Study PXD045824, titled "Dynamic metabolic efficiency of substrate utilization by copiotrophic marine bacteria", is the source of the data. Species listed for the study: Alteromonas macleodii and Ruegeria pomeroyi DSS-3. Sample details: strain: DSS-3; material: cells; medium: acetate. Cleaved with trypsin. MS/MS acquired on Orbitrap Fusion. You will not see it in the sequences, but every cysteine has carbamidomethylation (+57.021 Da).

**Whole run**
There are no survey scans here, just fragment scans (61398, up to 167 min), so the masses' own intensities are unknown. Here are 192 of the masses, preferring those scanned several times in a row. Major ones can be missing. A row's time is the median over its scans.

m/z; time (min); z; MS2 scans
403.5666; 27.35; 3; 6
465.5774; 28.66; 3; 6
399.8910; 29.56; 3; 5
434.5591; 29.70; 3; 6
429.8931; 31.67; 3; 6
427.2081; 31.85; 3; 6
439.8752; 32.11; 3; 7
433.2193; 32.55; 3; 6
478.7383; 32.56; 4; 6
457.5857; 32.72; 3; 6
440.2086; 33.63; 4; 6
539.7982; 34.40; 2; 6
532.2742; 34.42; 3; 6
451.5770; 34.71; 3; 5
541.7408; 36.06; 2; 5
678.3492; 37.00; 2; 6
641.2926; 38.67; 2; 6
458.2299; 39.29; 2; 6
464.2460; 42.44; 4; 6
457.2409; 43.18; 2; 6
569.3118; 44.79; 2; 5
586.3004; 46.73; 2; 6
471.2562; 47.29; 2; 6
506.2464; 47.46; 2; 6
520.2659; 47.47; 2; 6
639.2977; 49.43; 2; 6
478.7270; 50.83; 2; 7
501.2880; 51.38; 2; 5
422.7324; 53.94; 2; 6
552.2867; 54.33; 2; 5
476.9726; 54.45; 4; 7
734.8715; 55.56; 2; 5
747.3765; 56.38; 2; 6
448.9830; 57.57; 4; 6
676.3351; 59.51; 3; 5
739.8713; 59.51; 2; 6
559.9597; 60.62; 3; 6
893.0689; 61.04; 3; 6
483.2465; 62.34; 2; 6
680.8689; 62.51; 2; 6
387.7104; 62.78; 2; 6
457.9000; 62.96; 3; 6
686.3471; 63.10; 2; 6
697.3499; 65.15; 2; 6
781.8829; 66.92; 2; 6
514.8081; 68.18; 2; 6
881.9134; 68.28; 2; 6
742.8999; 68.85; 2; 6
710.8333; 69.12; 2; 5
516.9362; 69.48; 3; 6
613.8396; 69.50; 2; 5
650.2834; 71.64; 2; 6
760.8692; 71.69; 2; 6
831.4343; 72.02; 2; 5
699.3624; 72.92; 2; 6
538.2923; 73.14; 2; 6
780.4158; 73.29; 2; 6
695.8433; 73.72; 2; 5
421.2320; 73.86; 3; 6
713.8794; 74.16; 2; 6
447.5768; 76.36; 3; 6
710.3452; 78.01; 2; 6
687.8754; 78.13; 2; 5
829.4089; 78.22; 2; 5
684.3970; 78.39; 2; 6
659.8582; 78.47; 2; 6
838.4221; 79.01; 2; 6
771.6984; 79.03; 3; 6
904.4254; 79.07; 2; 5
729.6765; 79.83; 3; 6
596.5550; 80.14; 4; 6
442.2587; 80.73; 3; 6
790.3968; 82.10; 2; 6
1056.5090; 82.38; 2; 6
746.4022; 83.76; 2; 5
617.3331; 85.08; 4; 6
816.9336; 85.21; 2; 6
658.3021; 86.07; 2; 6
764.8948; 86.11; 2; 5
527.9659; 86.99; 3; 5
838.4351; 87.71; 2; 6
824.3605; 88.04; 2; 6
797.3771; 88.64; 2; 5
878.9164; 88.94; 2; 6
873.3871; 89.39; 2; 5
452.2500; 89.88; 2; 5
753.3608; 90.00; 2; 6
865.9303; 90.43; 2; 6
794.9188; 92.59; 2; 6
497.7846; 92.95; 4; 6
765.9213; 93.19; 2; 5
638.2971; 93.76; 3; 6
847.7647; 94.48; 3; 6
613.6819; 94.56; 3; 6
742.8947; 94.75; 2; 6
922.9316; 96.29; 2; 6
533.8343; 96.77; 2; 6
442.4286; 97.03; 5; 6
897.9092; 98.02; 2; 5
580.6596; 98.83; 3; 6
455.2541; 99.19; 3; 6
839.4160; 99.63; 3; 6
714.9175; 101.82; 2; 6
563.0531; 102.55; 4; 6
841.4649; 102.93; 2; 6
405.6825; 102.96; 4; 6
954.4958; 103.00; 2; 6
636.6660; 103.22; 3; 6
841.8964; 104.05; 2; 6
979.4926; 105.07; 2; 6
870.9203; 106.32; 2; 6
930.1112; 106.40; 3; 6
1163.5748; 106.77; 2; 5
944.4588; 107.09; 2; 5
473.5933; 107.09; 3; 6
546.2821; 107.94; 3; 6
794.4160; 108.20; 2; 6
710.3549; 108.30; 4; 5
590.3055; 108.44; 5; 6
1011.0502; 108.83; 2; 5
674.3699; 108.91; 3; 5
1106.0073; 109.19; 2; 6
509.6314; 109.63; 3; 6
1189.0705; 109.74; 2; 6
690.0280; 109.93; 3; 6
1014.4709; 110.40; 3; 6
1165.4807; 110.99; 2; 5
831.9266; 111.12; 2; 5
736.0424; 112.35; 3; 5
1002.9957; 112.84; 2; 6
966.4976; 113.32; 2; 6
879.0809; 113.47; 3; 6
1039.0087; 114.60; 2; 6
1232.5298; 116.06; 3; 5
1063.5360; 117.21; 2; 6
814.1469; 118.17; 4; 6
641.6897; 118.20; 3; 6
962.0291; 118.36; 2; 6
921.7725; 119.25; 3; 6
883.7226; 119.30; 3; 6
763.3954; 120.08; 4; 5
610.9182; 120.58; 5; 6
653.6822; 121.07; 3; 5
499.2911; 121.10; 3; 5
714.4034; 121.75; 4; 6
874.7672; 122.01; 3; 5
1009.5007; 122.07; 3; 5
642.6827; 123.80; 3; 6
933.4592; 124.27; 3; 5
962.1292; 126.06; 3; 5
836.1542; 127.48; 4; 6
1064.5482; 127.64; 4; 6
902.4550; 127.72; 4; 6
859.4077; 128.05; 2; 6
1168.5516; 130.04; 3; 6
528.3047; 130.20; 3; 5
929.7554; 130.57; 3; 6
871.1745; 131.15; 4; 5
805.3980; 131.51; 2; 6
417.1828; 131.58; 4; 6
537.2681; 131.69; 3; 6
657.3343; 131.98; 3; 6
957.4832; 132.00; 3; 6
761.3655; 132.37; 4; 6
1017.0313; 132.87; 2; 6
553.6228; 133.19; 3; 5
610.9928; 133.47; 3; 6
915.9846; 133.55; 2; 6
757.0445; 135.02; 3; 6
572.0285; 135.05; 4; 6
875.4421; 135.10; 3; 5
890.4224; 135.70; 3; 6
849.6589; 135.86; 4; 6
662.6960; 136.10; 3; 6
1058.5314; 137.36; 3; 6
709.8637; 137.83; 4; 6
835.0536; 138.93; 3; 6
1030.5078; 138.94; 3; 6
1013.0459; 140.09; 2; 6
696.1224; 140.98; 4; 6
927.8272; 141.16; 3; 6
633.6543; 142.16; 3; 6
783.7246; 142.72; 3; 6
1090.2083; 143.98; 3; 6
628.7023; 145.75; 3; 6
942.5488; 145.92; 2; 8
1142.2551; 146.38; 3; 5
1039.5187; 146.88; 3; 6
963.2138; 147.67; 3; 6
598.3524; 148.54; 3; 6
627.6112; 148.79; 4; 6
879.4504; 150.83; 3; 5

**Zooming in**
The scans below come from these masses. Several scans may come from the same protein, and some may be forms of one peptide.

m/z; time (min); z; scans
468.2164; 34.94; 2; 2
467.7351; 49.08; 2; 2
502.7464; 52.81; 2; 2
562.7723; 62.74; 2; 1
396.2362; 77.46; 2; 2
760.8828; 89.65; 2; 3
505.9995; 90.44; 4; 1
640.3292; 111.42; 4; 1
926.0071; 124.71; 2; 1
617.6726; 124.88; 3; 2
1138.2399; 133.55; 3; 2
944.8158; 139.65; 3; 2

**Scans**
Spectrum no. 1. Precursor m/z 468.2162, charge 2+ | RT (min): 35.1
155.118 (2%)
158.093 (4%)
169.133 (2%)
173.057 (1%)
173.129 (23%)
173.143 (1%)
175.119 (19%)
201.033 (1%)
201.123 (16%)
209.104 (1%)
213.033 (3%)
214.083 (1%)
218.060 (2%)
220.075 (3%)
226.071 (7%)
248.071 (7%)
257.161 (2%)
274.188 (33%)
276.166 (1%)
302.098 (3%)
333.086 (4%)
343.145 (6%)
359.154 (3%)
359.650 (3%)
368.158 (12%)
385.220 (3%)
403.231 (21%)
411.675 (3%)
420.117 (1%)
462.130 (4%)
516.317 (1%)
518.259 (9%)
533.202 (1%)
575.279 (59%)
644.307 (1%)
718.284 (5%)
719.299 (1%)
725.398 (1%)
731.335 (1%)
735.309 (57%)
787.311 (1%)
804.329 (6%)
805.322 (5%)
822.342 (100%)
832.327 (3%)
Top hit: ISCGDEVR
Assignment confidence: almost certain
Fragment assignments: 158.093 is y1-17 | 173.057 is int(GD) | 173.129 is a2 | 175.119 is y1 | 201.123 is b2 | 218.060 is int(CG) | 220.075 is int(SC-28) | 248.071 is int(SC) | 257.161 is y2-17 | 274.188 is y2 | 302.098 is int(GDE) | 333.086 is int(CGD) | 343.145 is b3-18 | 359.154 is y6-18^2 | 368.158 is y6^2 | 385.220 is y3-18 | 403.231 is y3 | 411.675 is y7^2 | 420.117 is int(SCGD) | 462.130 is int(CGDE) | 518.259 is y4 | 533.202 is b5 | 575.279 is y5 | 718.284 is y6-17 | 735.309 is y6 | 804.329 is y7-18 | 805.322 is y7-17 | 822.342 is y7

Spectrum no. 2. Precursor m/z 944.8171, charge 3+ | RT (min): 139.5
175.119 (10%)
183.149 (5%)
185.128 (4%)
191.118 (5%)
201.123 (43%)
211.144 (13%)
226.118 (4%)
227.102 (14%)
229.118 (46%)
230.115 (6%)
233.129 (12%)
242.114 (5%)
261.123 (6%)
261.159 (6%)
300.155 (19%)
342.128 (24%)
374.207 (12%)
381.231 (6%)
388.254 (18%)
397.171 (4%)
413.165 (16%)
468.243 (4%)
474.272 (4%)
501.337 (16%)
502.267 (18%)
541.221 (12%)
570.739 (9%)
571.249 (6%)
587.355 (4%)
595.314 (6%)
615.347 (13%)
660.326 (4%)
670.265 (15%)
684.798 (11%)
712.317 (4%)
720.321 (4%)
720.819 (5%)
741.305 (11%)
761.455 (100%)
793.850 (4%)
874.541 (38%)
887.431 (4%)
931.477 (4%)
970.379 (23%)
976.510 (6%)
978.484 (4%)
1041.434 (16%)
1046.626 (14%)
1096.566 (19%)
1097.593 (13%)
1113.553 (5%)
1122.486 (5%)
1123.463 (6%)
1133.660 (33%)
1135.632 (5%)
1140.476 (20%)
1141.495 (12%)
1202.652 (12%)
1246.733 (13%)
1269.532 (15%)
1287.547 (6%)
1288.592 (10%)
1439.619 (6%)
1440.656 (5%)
Top hit: DIAPEDAQEAGGDVAFLSTALPYLGAIK
Assignment confidence: highly likely
Fragment assignments: 183.149 is int(LP-28) | 185.128 is int(IA) | 201.123 is a2 | 211.144 is int(LP) | 227.102 is int(PE) | 229.118 is b2 | 233.129 is int(PY-28) | 261.123 is int(PY) | 261.159 is int(FL) | 300.155 is b3 | 342.128 is int(PED) | 374.207 is int(LPY) | 381.231 is y7^2 | 388.254 is y4 | 413.165 is int(APED) | 501.337 is y5 | 502.267 is int(PYLGA) | 541.221 is int(PEDAQ) | 615.347 is int(PYLGAI) | 670.265 is int(PEDAQE) | 712.317 is b7 | 761.455 is y7 | 874.541 is y8 | 1046.626 is y10 | 1096.566 is y22^2 | 1133.660 is y11 | 1246.733 is y12 | 1269.532 is b13 | 1439.619 is b15

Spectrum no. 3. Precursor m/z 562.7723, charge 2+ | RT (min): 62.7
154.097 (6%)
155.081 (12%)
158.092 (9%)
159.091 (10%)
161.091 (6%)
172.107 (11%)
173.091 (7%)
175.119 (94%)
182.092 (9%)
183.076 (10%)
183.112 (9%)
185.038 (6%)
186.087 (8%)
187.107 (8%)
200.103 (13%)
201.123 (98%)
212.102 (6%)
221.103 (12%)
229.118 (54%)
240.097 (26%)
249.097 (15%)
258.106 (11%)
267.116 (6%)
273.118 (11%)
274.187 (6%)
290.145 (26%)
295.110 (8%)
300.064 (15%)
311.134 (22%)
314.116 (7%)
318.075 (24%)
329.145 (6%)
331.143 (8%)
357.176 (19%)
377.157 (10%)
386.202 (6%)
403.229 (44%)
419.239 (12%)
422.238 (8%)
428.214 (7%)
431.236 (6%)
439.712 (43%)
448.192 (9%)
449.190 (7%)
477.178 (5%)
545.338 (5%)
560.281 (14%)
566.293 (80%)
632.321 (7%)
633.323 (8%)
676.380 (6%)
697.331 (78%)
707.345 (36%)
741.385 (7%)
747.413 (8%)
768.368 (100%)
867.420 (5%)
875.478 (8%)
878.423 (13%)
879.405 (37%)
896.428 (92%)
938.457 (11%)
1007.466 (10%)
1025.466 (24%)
Top hit: VEQAMYLDR
Assignment confidence: almost certain
Fragment assignments: 158.092 is y1-17 | 172.107 is int(QA-28) | 175.119 is y1 | 200.103 is int(QA) | 201.123 is a2 | 229.118 is b2 | 240.097 is int(EQ-18) | 258.106 is int(EQ) | 267.116 is int(MY-28) | 273.118 is y2-17 | 290.145 is y2 | 295.110 is int(MY) | 311.134 is int(EQA-18) | 329.145 is int(EQA) | 331.143 is int(QAM) | 357.176 is b3 | 386.202 is y3-17 | 403.229 is y3 | 428.214 is b4 | 439.712 is y7-18^2 | 566.293 is y4 | 697.331 is y5 | 768.368 is y6 | 878.423 is y7-18 | 879.405 is y7-17 | 896.428 is y7 | 1007.466 is y8-18 | 1025.466 is y8

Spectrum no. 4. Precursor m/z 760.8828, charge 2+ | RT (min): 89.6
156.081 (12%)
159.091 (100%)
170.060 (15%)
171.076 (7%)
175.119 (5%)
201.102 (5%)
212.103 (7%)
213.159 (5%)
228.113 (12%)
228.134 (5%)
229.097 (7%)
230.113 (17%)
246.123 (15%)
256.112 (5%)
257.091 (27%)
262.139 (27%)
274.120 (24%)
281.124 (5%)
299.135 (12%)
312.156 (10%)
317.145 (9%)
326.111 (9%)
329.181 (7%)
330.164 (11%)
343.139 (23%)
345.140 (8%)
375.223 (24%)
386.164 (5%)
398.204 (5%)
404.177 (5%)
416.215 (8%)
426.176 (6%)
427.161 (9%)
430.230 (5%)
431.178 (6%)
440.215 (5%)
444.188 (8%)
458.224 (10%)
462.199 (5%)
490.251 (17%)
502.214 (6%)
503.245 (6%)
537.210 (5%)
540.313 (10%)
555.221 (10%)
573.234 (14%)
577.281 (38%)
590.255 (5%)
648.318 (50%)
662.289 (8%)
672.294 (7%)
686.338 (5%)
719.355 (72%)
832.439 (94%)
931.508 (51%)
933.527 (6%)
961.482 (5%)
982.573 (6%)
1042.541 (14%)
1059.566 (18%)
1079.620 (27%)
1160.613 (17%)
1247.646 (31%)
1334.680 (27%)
Top hit: WSSTQVLAASDLDK
Assignment confidence: almost certain
Fragment assignments: 159.091 is imm. W | 212.103 is int(TQ-18) | 213.159 is int(VL) | 228.134 is int(QV) | 230.113 is int(TQ) | 246.123 is a2 | 262.139 is y2 | 274.120 is b2 | 299.135 is int(STQ-18) | 317.145 is int(STQ) | 329.181 is int(TQV) | 343.139 is b3-18 | 345.140 is int(AASD) | 375.223 is y3 | 404.177 is int(SSTQ) | 416.215 is int(STQV) | 431.178 is int(SDLD) | 444.188 is b4-18 | 462.199 is b4 | 490.251 is y4 | 573.234 is b5-17 | 577.281 is y5 | 590.255 is b5 | 648.318 is y6 | 672.294 is b6-17 | 719.355 is y7 | 832.439 is y8 | 931.508 is y9 | 1042.541 is y10-17 | 1059.566 is y10 | 1160.613 is y11 | 1247.646 is y12 | 1334.680 is y13

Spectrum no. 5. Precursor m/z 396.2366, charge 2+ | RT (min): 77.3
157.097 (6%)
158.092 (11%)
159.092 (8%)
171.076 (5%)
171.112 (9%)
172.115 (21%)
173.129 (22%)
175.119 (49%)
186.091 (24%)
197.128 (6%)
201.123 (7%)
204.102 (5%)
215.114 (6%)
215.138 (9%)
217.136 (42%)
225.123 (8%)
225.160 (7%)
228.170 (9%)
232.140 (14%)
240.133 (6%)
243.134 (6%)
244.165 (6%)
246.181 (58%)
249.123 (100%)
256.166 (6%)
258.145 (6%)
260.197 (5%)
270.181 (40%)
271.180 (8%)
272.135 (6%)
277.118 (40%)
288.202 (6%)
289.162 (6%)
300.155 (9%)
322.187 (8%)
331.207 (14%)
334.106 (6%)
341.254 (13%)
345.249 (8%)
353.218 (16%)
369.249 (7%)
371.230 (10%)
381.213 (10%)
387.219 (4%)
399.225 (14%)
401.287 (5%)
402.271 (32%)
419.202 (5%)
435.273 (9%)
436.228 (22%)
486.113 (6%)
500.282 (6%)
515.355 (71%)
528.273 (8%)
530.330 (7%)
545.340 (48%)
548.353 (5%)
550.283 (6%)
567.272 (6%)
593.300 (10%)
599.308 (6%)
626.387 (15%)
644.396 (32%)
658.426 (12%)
Top hit: FELGVVK
Assignment confidence: almost certain
Fragment assignments: 228.170 is y2-18 | 246.181 is y2 | 249.123 is a2 | 256.166 is int(GVV) | 270.181 is int(LGV) | 277.118 is b2 | 300.155 is int(ELG) | 345.249 is y3 | 369.249 is int(LGVV) | 399.225 is int(ELGV) | 402.271 is y4 | 515.355 is y5 | 626.387 is y6-18 | 644.396 is y6

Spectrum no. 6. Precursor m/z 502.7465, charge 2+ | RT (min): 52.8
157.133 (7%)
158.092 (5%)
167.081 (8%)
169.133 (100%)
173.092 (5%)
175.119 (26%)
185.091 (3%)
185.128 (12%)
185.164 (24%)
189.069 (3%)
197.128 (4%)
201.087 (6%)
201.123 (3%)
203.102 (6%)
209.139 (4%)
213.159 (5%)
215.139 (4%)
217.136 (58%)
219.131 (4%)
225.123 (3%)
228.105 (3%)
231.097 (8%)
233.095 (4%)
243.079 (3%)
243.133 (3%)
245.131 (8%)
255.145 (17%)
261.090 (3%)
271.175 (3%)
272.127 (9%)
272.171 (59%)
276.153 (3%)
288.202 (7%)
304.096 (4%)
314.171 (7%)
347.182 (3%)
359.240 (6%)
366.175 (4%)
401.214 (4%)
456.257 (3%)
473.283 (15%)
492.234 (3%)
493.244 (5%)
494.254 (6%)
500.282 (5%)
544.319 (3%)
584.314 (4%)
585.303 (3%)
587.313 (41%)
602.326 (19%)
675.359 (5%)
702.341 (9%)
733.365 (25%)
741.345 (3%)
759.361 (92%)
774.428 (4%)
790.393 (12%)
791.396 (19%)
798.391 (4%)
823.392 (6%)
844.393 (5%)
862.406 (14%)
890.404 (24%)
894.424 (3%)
Top hit: AAEMENALR
Assignment confidence: almost certain
Fragment assignments: 158.092 is y1-17 | 175.119 is y1 | 271.175 is y2-17 | 272.127 is b3 | 288.202 is y2 | 359.240 is y3 | 456.257 is y4-17 | 473.283 is y4 | 584.314 is y5-18 | 585.303 is y5-17 | 602.326 is y5 | 733.365 is y6 | 844.393 is y7-18 | 862.406 is y7

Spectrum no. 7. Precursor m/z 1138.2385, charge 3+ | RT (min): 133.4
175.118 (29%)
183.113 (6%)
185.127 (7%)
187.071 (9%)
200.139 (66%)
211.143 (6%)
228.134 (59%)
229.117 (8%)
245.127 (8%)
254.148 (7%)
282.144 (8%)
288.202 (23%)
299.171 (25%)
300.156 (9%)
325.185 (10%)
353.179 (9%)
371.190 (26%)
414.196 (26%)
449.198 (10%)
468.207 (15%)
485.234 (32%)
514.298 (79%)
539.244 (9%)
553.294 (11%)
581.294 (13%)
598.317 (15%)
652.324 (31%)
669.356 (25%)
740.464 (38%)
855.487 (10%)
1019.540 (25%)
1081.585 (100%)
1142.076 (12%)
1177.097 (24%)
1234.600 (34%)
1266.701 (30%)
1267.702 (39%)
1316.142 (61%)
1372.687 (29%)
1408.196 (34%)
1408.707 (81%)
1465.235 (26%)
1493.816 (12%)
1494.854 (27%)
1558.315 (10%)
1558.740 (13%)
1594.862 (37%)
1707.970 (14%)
Top hit: NLADALAIYDAEDQSDLTGGIGKPEDLLPELR
Assignment confidence: almost certain
Fragment assignments: 175.118 is y1 | 185.127 is int(LA) | 187.071 is int(AD) | 200.139 is a2 | 211.143 is int(LP) | 228.134 is b2 | 229.117 is int(DL) | 282.144 is b3-17 | 288.202 is y2 | 299.171 is b3 | 300.156 is int(LAD) | 371.190 is int(LADA) | 414.196 is b4 | 468.207 is b5-17 | 485.234 is b5 | 514.298 is y4 | 581.294 is b6-17 | 598.317 is b6 | 652.324 is b7-17 | 669.356 is b7 | 740.464 is y6 | 855.487 is y7 | 1019.540 is y19^2 | 1081.585 is y9 | 1177.097 is y22^2 | 1234.600 is y23^2 | 1266.701 is y11 | 1267.702 is y11 M+1 | 1316.142 is y24^2 | 1372.687 is y25^2 | 1408.196 is y26^2 | 1408.707 is y26^2 M+1 | 1493.816 is y14 | 1594.862 is y15 | 1707.970 is y16

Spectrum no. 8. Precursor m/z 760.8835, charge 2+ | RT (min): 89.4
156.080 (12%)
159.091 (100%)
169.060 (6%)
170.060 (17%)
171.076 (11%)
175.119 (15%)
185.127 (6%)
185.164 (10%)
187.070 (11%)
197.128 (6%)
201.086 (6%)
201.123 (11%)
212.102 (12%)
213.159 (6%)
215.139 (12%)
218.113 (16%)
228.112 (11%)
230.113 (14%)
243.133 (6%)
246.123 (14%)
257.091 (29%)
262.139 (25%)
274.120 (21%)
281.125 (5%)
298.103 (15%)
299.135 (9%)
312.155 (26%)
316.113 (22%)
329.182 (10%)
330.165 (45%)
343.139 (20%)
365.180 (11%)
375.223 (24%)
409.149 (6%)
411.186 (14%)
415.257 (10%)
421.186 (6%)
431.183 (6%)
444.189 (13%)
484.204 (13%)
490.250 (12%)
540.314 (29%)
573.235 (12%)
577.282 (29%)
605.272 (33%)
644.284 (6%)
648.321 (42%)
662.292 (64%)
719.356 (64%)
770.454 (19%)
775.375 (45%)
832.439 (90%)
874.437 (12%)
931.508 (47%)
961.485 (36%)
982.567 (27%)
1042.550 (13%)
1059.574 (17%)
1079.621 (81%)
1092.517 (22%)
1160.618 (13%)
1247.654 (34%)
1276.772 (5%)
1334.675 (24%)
The same precursor as scan 4 and at about the same time. The peaks in common include that scan's y6, y7, y8, y9, y10, y11, y12 and y13.
Top hit: WSSTQVLAASDLDK
Assignment confidence: almost certain
Fragment assignments: 159.091 is imm. W | 185.127 is int(LA) | 185.164 is int(VL-28) | 212.102 is int(TQ-18) | 213.159 is int(VL) | 230.113 is int(TQ) | 246.123 is a2 | 262.139 is y2 | 274.120 is b2 | 329.182 is int(TQV) | 343.139 is b3-18 | 375.223 is y3 | 444.189 is b4-18 | 490.250 is y4 | 573.235 is b5-17 | 577.282 is y5 | 648.321 is y6 | 719.356 is y7 | 832.439 is y8 | 931.508 is y9 | 1042.550 is y10-17 | 1059.574 is y10 | 1160.618 is y11 | 1247.654 is y12 | 1334.675 is y13

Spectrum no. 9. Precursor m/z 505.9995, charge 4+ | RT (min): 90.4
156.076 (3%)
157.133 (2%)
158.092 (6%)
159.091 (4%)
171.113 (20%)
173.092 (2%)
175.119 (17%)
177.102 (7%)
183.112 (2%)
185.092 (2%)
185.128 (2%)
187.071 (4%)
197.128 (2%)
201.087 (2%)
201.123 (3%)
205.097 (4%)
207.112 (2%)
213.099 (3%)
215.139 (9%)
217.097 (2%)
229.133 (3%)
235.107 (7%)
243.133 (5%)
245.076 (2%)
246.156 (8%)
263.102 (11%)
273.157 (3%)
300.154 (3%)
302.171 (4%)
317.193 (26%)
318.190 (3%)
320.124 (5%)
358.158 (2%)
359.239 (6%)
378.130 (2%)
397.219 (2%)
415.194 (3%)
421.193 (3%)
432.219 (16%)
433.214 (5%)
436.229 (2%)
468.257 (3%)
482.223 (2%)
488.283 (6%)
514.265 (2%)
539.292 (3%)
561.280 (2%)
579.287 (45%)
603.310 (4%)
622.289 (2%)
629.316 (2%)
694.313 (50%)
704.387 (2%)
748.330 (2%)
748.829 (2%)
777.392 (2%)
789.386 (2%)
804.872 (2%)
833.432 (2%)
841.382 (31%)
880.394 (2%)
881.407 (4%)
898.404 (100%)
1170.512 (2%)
Top hit: LEGILTSHHEDWDEIAR
Assignment confidence: almost certain
Fragment assignments: 158.092 is y1-17 | 159.091 is imm. W | 175.119 is y1 | 215.139 is a2 | 243.133 is b2 | 246.156 is y2 | 300.154 is b3 | 359.239 is y3 | 488.283 is y4 | 603.310 is y5 | 748.330 is y12^2 | 748.829 is y12^2 M+1 | 789.386 is y6 | 804.872 is y13^2 | 881.407 is y15-17^2 | 1170.512 is y9
Likely also present: IGFDFDAAR, 2+, precursor 506.25. Ions: 171.113 is b2 | 317.193 is y3 | 432.219 is y4 | 579.287 is y5 | 694.313 is y6 | 841.382 is y7 | 898.404 is y8

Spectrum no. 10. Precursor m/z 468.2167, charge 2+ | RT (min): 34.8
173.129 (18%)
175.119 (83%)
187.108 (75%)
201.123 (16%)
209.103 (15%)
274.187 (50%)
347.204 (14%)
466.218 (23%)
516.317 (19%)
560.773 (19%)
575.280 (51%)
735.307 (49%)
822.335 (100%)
The same precursor as scan 1 and at about the same time. The peaks in common include scan 1's b2, y1, y2, y5, y6 and y7.
Top hit: ISCGDEVR
Assignment confidence: almost certain
Fragment assignments: 173.129 is a2 | 175.119 is y1 | 201.123 is b2 | 274.187 is y2 | 575.280 is y5 | 735.307 is y6 | 822.335 is y7

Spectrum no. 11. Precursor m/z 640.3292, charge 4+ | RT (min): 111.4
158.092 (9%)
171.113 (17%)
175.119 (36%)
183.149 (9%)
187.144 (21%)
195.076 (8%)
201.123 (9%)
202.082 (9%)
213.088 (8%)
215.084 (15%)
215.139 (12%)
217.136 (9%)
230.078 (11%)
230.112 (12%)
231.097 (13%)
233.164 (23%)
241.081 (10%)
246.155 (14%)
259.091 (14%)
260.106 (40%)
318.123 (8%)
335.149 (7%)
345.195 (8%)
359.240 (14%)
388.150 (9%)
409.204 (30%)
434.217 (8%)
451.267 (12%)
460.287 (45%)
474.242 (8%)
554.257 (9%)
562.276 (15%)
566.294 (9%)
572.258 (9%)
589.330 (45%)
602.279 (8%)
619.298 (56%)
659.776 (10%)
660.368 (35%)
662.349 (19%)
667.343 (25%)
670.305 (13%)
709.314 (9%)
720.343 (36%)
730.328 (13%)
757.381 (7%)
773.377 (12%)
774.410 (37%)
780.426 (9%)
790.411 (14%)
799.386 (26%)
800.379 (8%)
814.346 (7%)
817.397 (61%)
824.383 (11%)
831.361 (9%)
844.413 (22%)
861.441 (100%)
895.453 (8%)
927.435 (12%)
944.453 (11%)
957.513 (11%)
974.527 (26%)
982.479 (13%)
Top hit: no peptide assigned

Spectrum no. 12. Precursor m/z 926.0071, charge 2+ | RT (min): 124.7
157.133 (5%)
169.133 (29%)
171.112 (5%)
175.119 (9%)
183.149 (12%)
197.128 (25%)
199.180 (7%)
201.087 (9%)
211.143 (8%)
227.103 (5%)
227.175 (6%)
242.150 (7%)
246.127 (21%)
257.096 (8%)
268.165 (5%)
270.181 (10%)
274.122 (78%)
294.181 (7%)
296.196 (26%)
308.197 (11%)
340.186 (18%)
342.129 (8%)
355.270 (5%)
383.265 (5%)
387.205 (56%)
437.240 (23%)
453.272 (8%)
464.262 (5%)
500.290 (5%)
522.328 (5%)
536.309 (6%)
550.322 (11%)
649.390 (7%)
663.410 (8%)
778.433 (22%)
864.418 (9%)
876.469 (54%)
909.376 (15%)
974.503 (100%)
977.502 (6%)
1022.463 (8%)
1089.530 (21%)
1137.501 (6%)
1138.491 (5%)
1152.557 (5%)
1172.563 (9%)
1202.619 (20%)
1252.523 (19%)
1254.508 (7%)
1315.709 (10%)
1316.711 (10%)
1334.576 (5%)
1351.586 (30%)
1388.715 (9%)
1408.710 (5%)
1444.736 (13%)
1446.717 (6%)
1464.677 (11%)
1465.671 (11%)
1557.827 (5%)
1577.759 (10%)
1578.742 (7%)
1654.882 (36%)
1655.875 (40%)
Top hit: VPPIEILDPNFAAEVAR
Assignment confidence: almost certain
Fragment assignments: 169.133 is a2 | 175.119 is y1 | 197.128 is b2 | 294.181 is b3 | 308.197 is int(PPI) | 340.186 is int(PIE) | 437.240 is int(PPIE) | 453.272 is int(PIEI) | 536.309 is b5 | 550.322 is int(PPIEI) | 649.390 is b6 | 663.410 is int(PPIEIL) | 876.469 is y16^2 | 974.503 is y9 | 1089.530 is y10 | 1202.619 is y11 | 1315.709 is y12 | 1316.711 is y12 M+1 | 1444.736 is y13 | 1557.827 is y14 | 1654.882 is y15 | 1655.875 is y15 M+1

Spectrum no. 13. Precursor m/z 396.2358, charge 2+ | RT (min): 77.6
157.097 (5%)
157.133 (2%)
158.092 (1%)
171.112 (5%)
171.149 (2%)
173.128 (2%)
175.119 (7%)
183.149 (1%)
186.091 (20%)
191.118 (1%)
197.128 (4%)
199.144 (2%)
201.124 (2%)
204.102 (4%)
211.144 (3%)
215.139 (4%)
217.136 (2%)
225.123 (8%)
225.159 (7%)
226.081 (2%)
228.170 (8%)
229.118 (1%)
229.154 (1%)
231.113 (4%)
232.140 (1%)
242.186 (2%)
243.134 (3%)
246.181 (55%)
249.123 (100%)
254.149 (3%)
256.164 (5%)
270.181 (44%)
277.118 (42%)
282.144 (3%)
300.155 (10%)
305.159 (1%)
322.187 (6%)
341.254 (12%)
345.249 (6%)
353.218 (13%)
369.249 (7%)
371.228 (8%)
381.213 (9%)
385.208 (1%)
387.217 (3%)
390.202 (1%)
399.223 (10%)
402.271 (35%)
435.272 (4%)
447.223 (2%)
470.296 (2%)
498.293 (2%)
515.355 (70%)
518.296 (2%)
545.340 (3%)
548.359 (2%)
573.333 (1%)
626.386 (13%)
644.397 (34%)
The same precursor as scan 5 and at about the same time. The peaks in common include that scan's b2, y2, y3, y4, y5 and y6.
Top hit: FELGVVK
Assignment confidence: almost certain
Fragment assignments: 157.097 is int(GV) | 171.112 is int(LG) | 171.149 is int(VV-28) | 199.144 is int(VV) | 215.139 is int(EL-28) | 225.123 is int(EL-18) | 228.170 is y2-18 | 229.154 is y2-17 | 243.134 is int(EL) | 246.181 is y2 | 249.123 is a2 | 256.164 is int(GVV) | 270.181 is int(LGV) | 277.118 is b2 | 282.144 is int(ELG-18) | 300.155 is int(ELG) | 345.249 is y3 | 369.249 is int(LGVV) | 390.202 is b3 | 399.223 is int(ELGV) | 402.271 is y4 | 447.223 is b4 | 515.355 is y5 | 626.386 is y6-18 | 644.397 is y6

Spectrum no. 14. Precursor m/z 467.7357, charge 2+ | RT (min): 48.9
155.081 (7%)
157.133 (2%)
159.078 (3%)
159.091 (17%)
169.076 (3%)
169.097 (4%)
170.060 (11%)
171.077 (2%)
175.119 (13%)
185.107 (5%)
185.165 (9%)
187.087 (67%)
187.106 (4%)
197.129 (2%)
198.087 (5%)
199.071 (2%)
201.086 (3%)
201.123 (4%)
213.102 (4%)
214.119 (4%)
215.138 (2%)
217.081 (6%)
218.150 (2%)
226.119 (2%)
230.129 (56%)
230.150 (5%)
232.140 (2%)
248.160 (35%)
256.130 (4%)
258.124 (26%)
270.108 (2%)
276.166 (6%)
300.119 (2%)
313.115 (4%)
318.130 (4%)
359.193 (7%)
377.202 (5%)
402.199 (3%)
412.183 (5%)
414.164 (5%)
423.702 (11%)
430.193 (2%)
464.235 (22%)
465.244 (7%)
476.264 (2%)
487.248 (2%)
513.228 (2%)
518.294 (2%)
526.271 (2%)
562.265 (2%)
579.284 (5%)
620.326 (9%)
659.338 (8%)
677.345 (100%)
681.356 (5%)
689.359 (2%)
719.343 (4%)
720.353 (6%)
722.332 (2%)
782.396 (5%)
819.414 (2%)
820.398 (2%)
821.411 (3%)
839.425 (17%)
Top hit: AWGGVSETK
Assignment confidence: almost certain
Fragment assignments: 159.091 is imm. W | 169.097 is int(VS-18) | 187.106 is int(VS) | 199.071 is int(SE-18) | 214.119 is int(GGV) | 217.081 is int(SE) | 230.129 is a2 | 230.150 is y2-18 | 248.160 is y2 | 258.124 is b2 | 300.119 is int(SET-18) | 318.130 is int(SET) | 359.193 is y3-18 | 377.202 is y3 | 423.702 is y8-17^2 | 464.235 is y4 | 620.326 is y6 | 659.338 is y7-18 | 677.345 is y7

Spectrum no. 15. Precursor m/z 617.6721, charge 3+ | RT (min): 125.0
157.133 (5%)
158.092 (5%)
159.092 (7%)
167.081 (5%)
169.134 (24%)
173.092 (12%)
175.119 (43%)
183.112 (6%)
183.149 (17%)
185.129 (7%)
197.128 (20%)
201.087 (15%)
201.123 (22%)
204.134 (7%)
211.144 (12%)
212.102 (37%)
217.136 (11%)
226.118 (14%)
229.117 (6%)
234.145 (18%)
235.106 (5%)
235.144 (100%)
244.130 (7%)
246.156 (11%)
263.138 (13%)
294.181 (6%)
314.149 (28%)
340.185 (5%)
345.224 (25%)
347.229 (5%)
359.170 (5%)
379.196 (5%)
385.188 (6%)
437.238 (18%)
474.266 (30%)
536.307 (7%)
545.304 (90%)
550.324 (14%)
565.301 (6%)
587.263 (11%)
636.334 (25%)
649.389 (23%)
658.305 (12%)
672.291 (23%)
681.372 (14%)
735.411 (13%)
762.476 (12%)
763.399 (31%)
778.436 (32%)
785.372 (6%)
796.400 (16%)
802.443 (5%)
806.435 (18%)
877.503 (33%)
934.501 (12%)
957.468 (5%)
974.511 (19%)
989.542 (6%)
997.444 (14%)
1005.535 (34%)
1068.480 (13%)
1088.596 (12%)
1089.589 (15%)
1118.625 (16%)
Same neutral mass as scan 12, at another charge and at about the same time. The peaks in common include that scan's b2, b3, b5, b6, y1 and y9.
Top hit: VPPIEILDPNFAAEVAR
Assignment confidence: almost certain
Fragment assignments: 158.092 is y1-17 | 169.134 is a2 | 175.119 is y1 | 197.128 is b2 | 246.156 is y2 | 294.181 is b3 | 340.185 is int(PIE) | 345.224 is y3 | 359.170 is int(PNF) | 437.238 is int(PPIE) | 474.266 is y4 | 536.307 is b5 | 545.304 is y5 | 550.324 is int(PPIEI) | 649.389 is b6 | 762.476 is b7 | 877.503 is b8 | 974.511 is y9 | 1088.596 is b10

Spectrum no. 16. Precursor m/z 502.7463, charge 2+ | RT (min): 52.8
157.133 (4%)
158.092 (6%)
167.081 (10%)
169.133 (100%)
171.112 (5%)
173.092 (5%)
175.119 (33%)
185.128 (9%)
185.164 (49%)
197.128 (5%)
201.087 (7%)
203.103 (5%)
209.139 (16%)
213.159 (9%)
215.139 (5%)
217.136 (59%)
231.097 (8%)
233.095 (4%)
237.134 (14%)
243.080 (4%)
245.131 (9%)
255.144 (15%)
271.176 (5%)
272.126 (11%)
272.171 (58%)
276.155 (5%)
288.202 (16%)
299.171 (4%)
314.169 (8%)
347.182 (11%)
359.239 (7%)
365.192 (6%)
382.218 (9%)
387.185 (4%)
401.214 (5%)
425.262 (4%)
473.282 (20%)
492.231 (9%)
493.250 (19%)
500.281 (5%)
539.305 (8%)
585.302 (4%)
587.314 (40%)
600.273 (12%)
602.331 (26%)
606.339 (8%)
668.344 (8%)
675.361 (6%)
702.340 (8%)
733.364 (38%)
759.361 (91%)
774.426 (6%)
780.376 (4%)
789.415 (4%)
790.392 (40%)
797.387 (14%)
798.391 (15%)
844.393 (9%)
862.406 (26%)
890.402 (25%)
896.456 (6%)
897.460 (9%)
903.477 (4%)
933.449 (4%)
The same precursor as scan 6 and at about the same time. The peaks in common include that scan's b3, y1, y2, y3, y4, y5, y6 and y7.
Top hit: AAEMENALR
Assignment confidence: almost certain
Fragment assignments: 158.092 is y1-17 | 175.119 is y1 | 271.176 is y2-17 | 272.126 is b3 | 288.202 is y2 | 299.171 is int(NAL) | 359.239 is y3 | 473.282 is y4 | 585.302 is y5-17 | 602.331 is y5 | 733.364 is y6 | 844.393 is y7-18 | 862.406 is y7 | 933.449 is y8
Likely also present: HVQQLVEENHLR, 3+, precursor 501.27. Ions: 237.134 is b2 | 365.192 is b3 | 425.262 is y3 | 493.250 is b4 | 539.305 is y4 | 606.339 is b5 | 668.344 is y5 | 797.387 is y6 | 896.456 is y7

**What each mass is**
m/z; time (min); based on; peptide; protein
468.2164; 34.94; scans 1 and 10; ISCGDEVR; Thioesterase family protein (Q5LTF7)
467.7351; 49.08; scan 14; AWGGVSETK; hsdR
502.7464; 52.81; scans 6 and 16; AAEMENALR; hsdR
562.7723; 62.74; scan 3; VEQAMYLDR; hsdR
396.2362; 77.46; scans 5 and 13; FELGVVK; Thioesterase family protein (Q5LTF7)
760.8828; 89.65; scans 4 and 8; WSSTQVLAASDLDK; Thioesterase family protein (Q5LTF7)
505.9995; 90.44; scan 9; LEGILTSHHEDWDEIAR; hsdR
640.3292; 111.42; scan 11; unlabelled; -
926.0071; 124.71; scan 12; VPPIEILDPNFAAEVAR; hsdR
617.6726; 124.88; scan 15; VPPIEILDPNFAAEVAR; hsdR
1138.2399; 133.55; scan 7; NLADALAIYDAEDQSDLTGGIGKPEDLLPELR; hsdR
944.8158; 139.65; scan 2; DIAPEDAQEAGGDVAFLSTALPYLGAIK; hsdR

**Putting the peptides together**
- Scans 1, 4, 5, 8, 10 and 13: 3 peptides of Thioesterase family protein (SPO1457, Q5LTF7). These scans cover residues 78-84 and 96-117 of its 143 residues.
- Scans 2, 3, 6, 7, 9, 12, 14, 15 and 16: 7 peptides of type I site-specific deoxyribonuclease (hsdR, Q5LPW4). These scans cover residues 667-694, 714-722, 754-762, 798-829, 942-958, 966-974 and 995-1011 of its 1127 residues.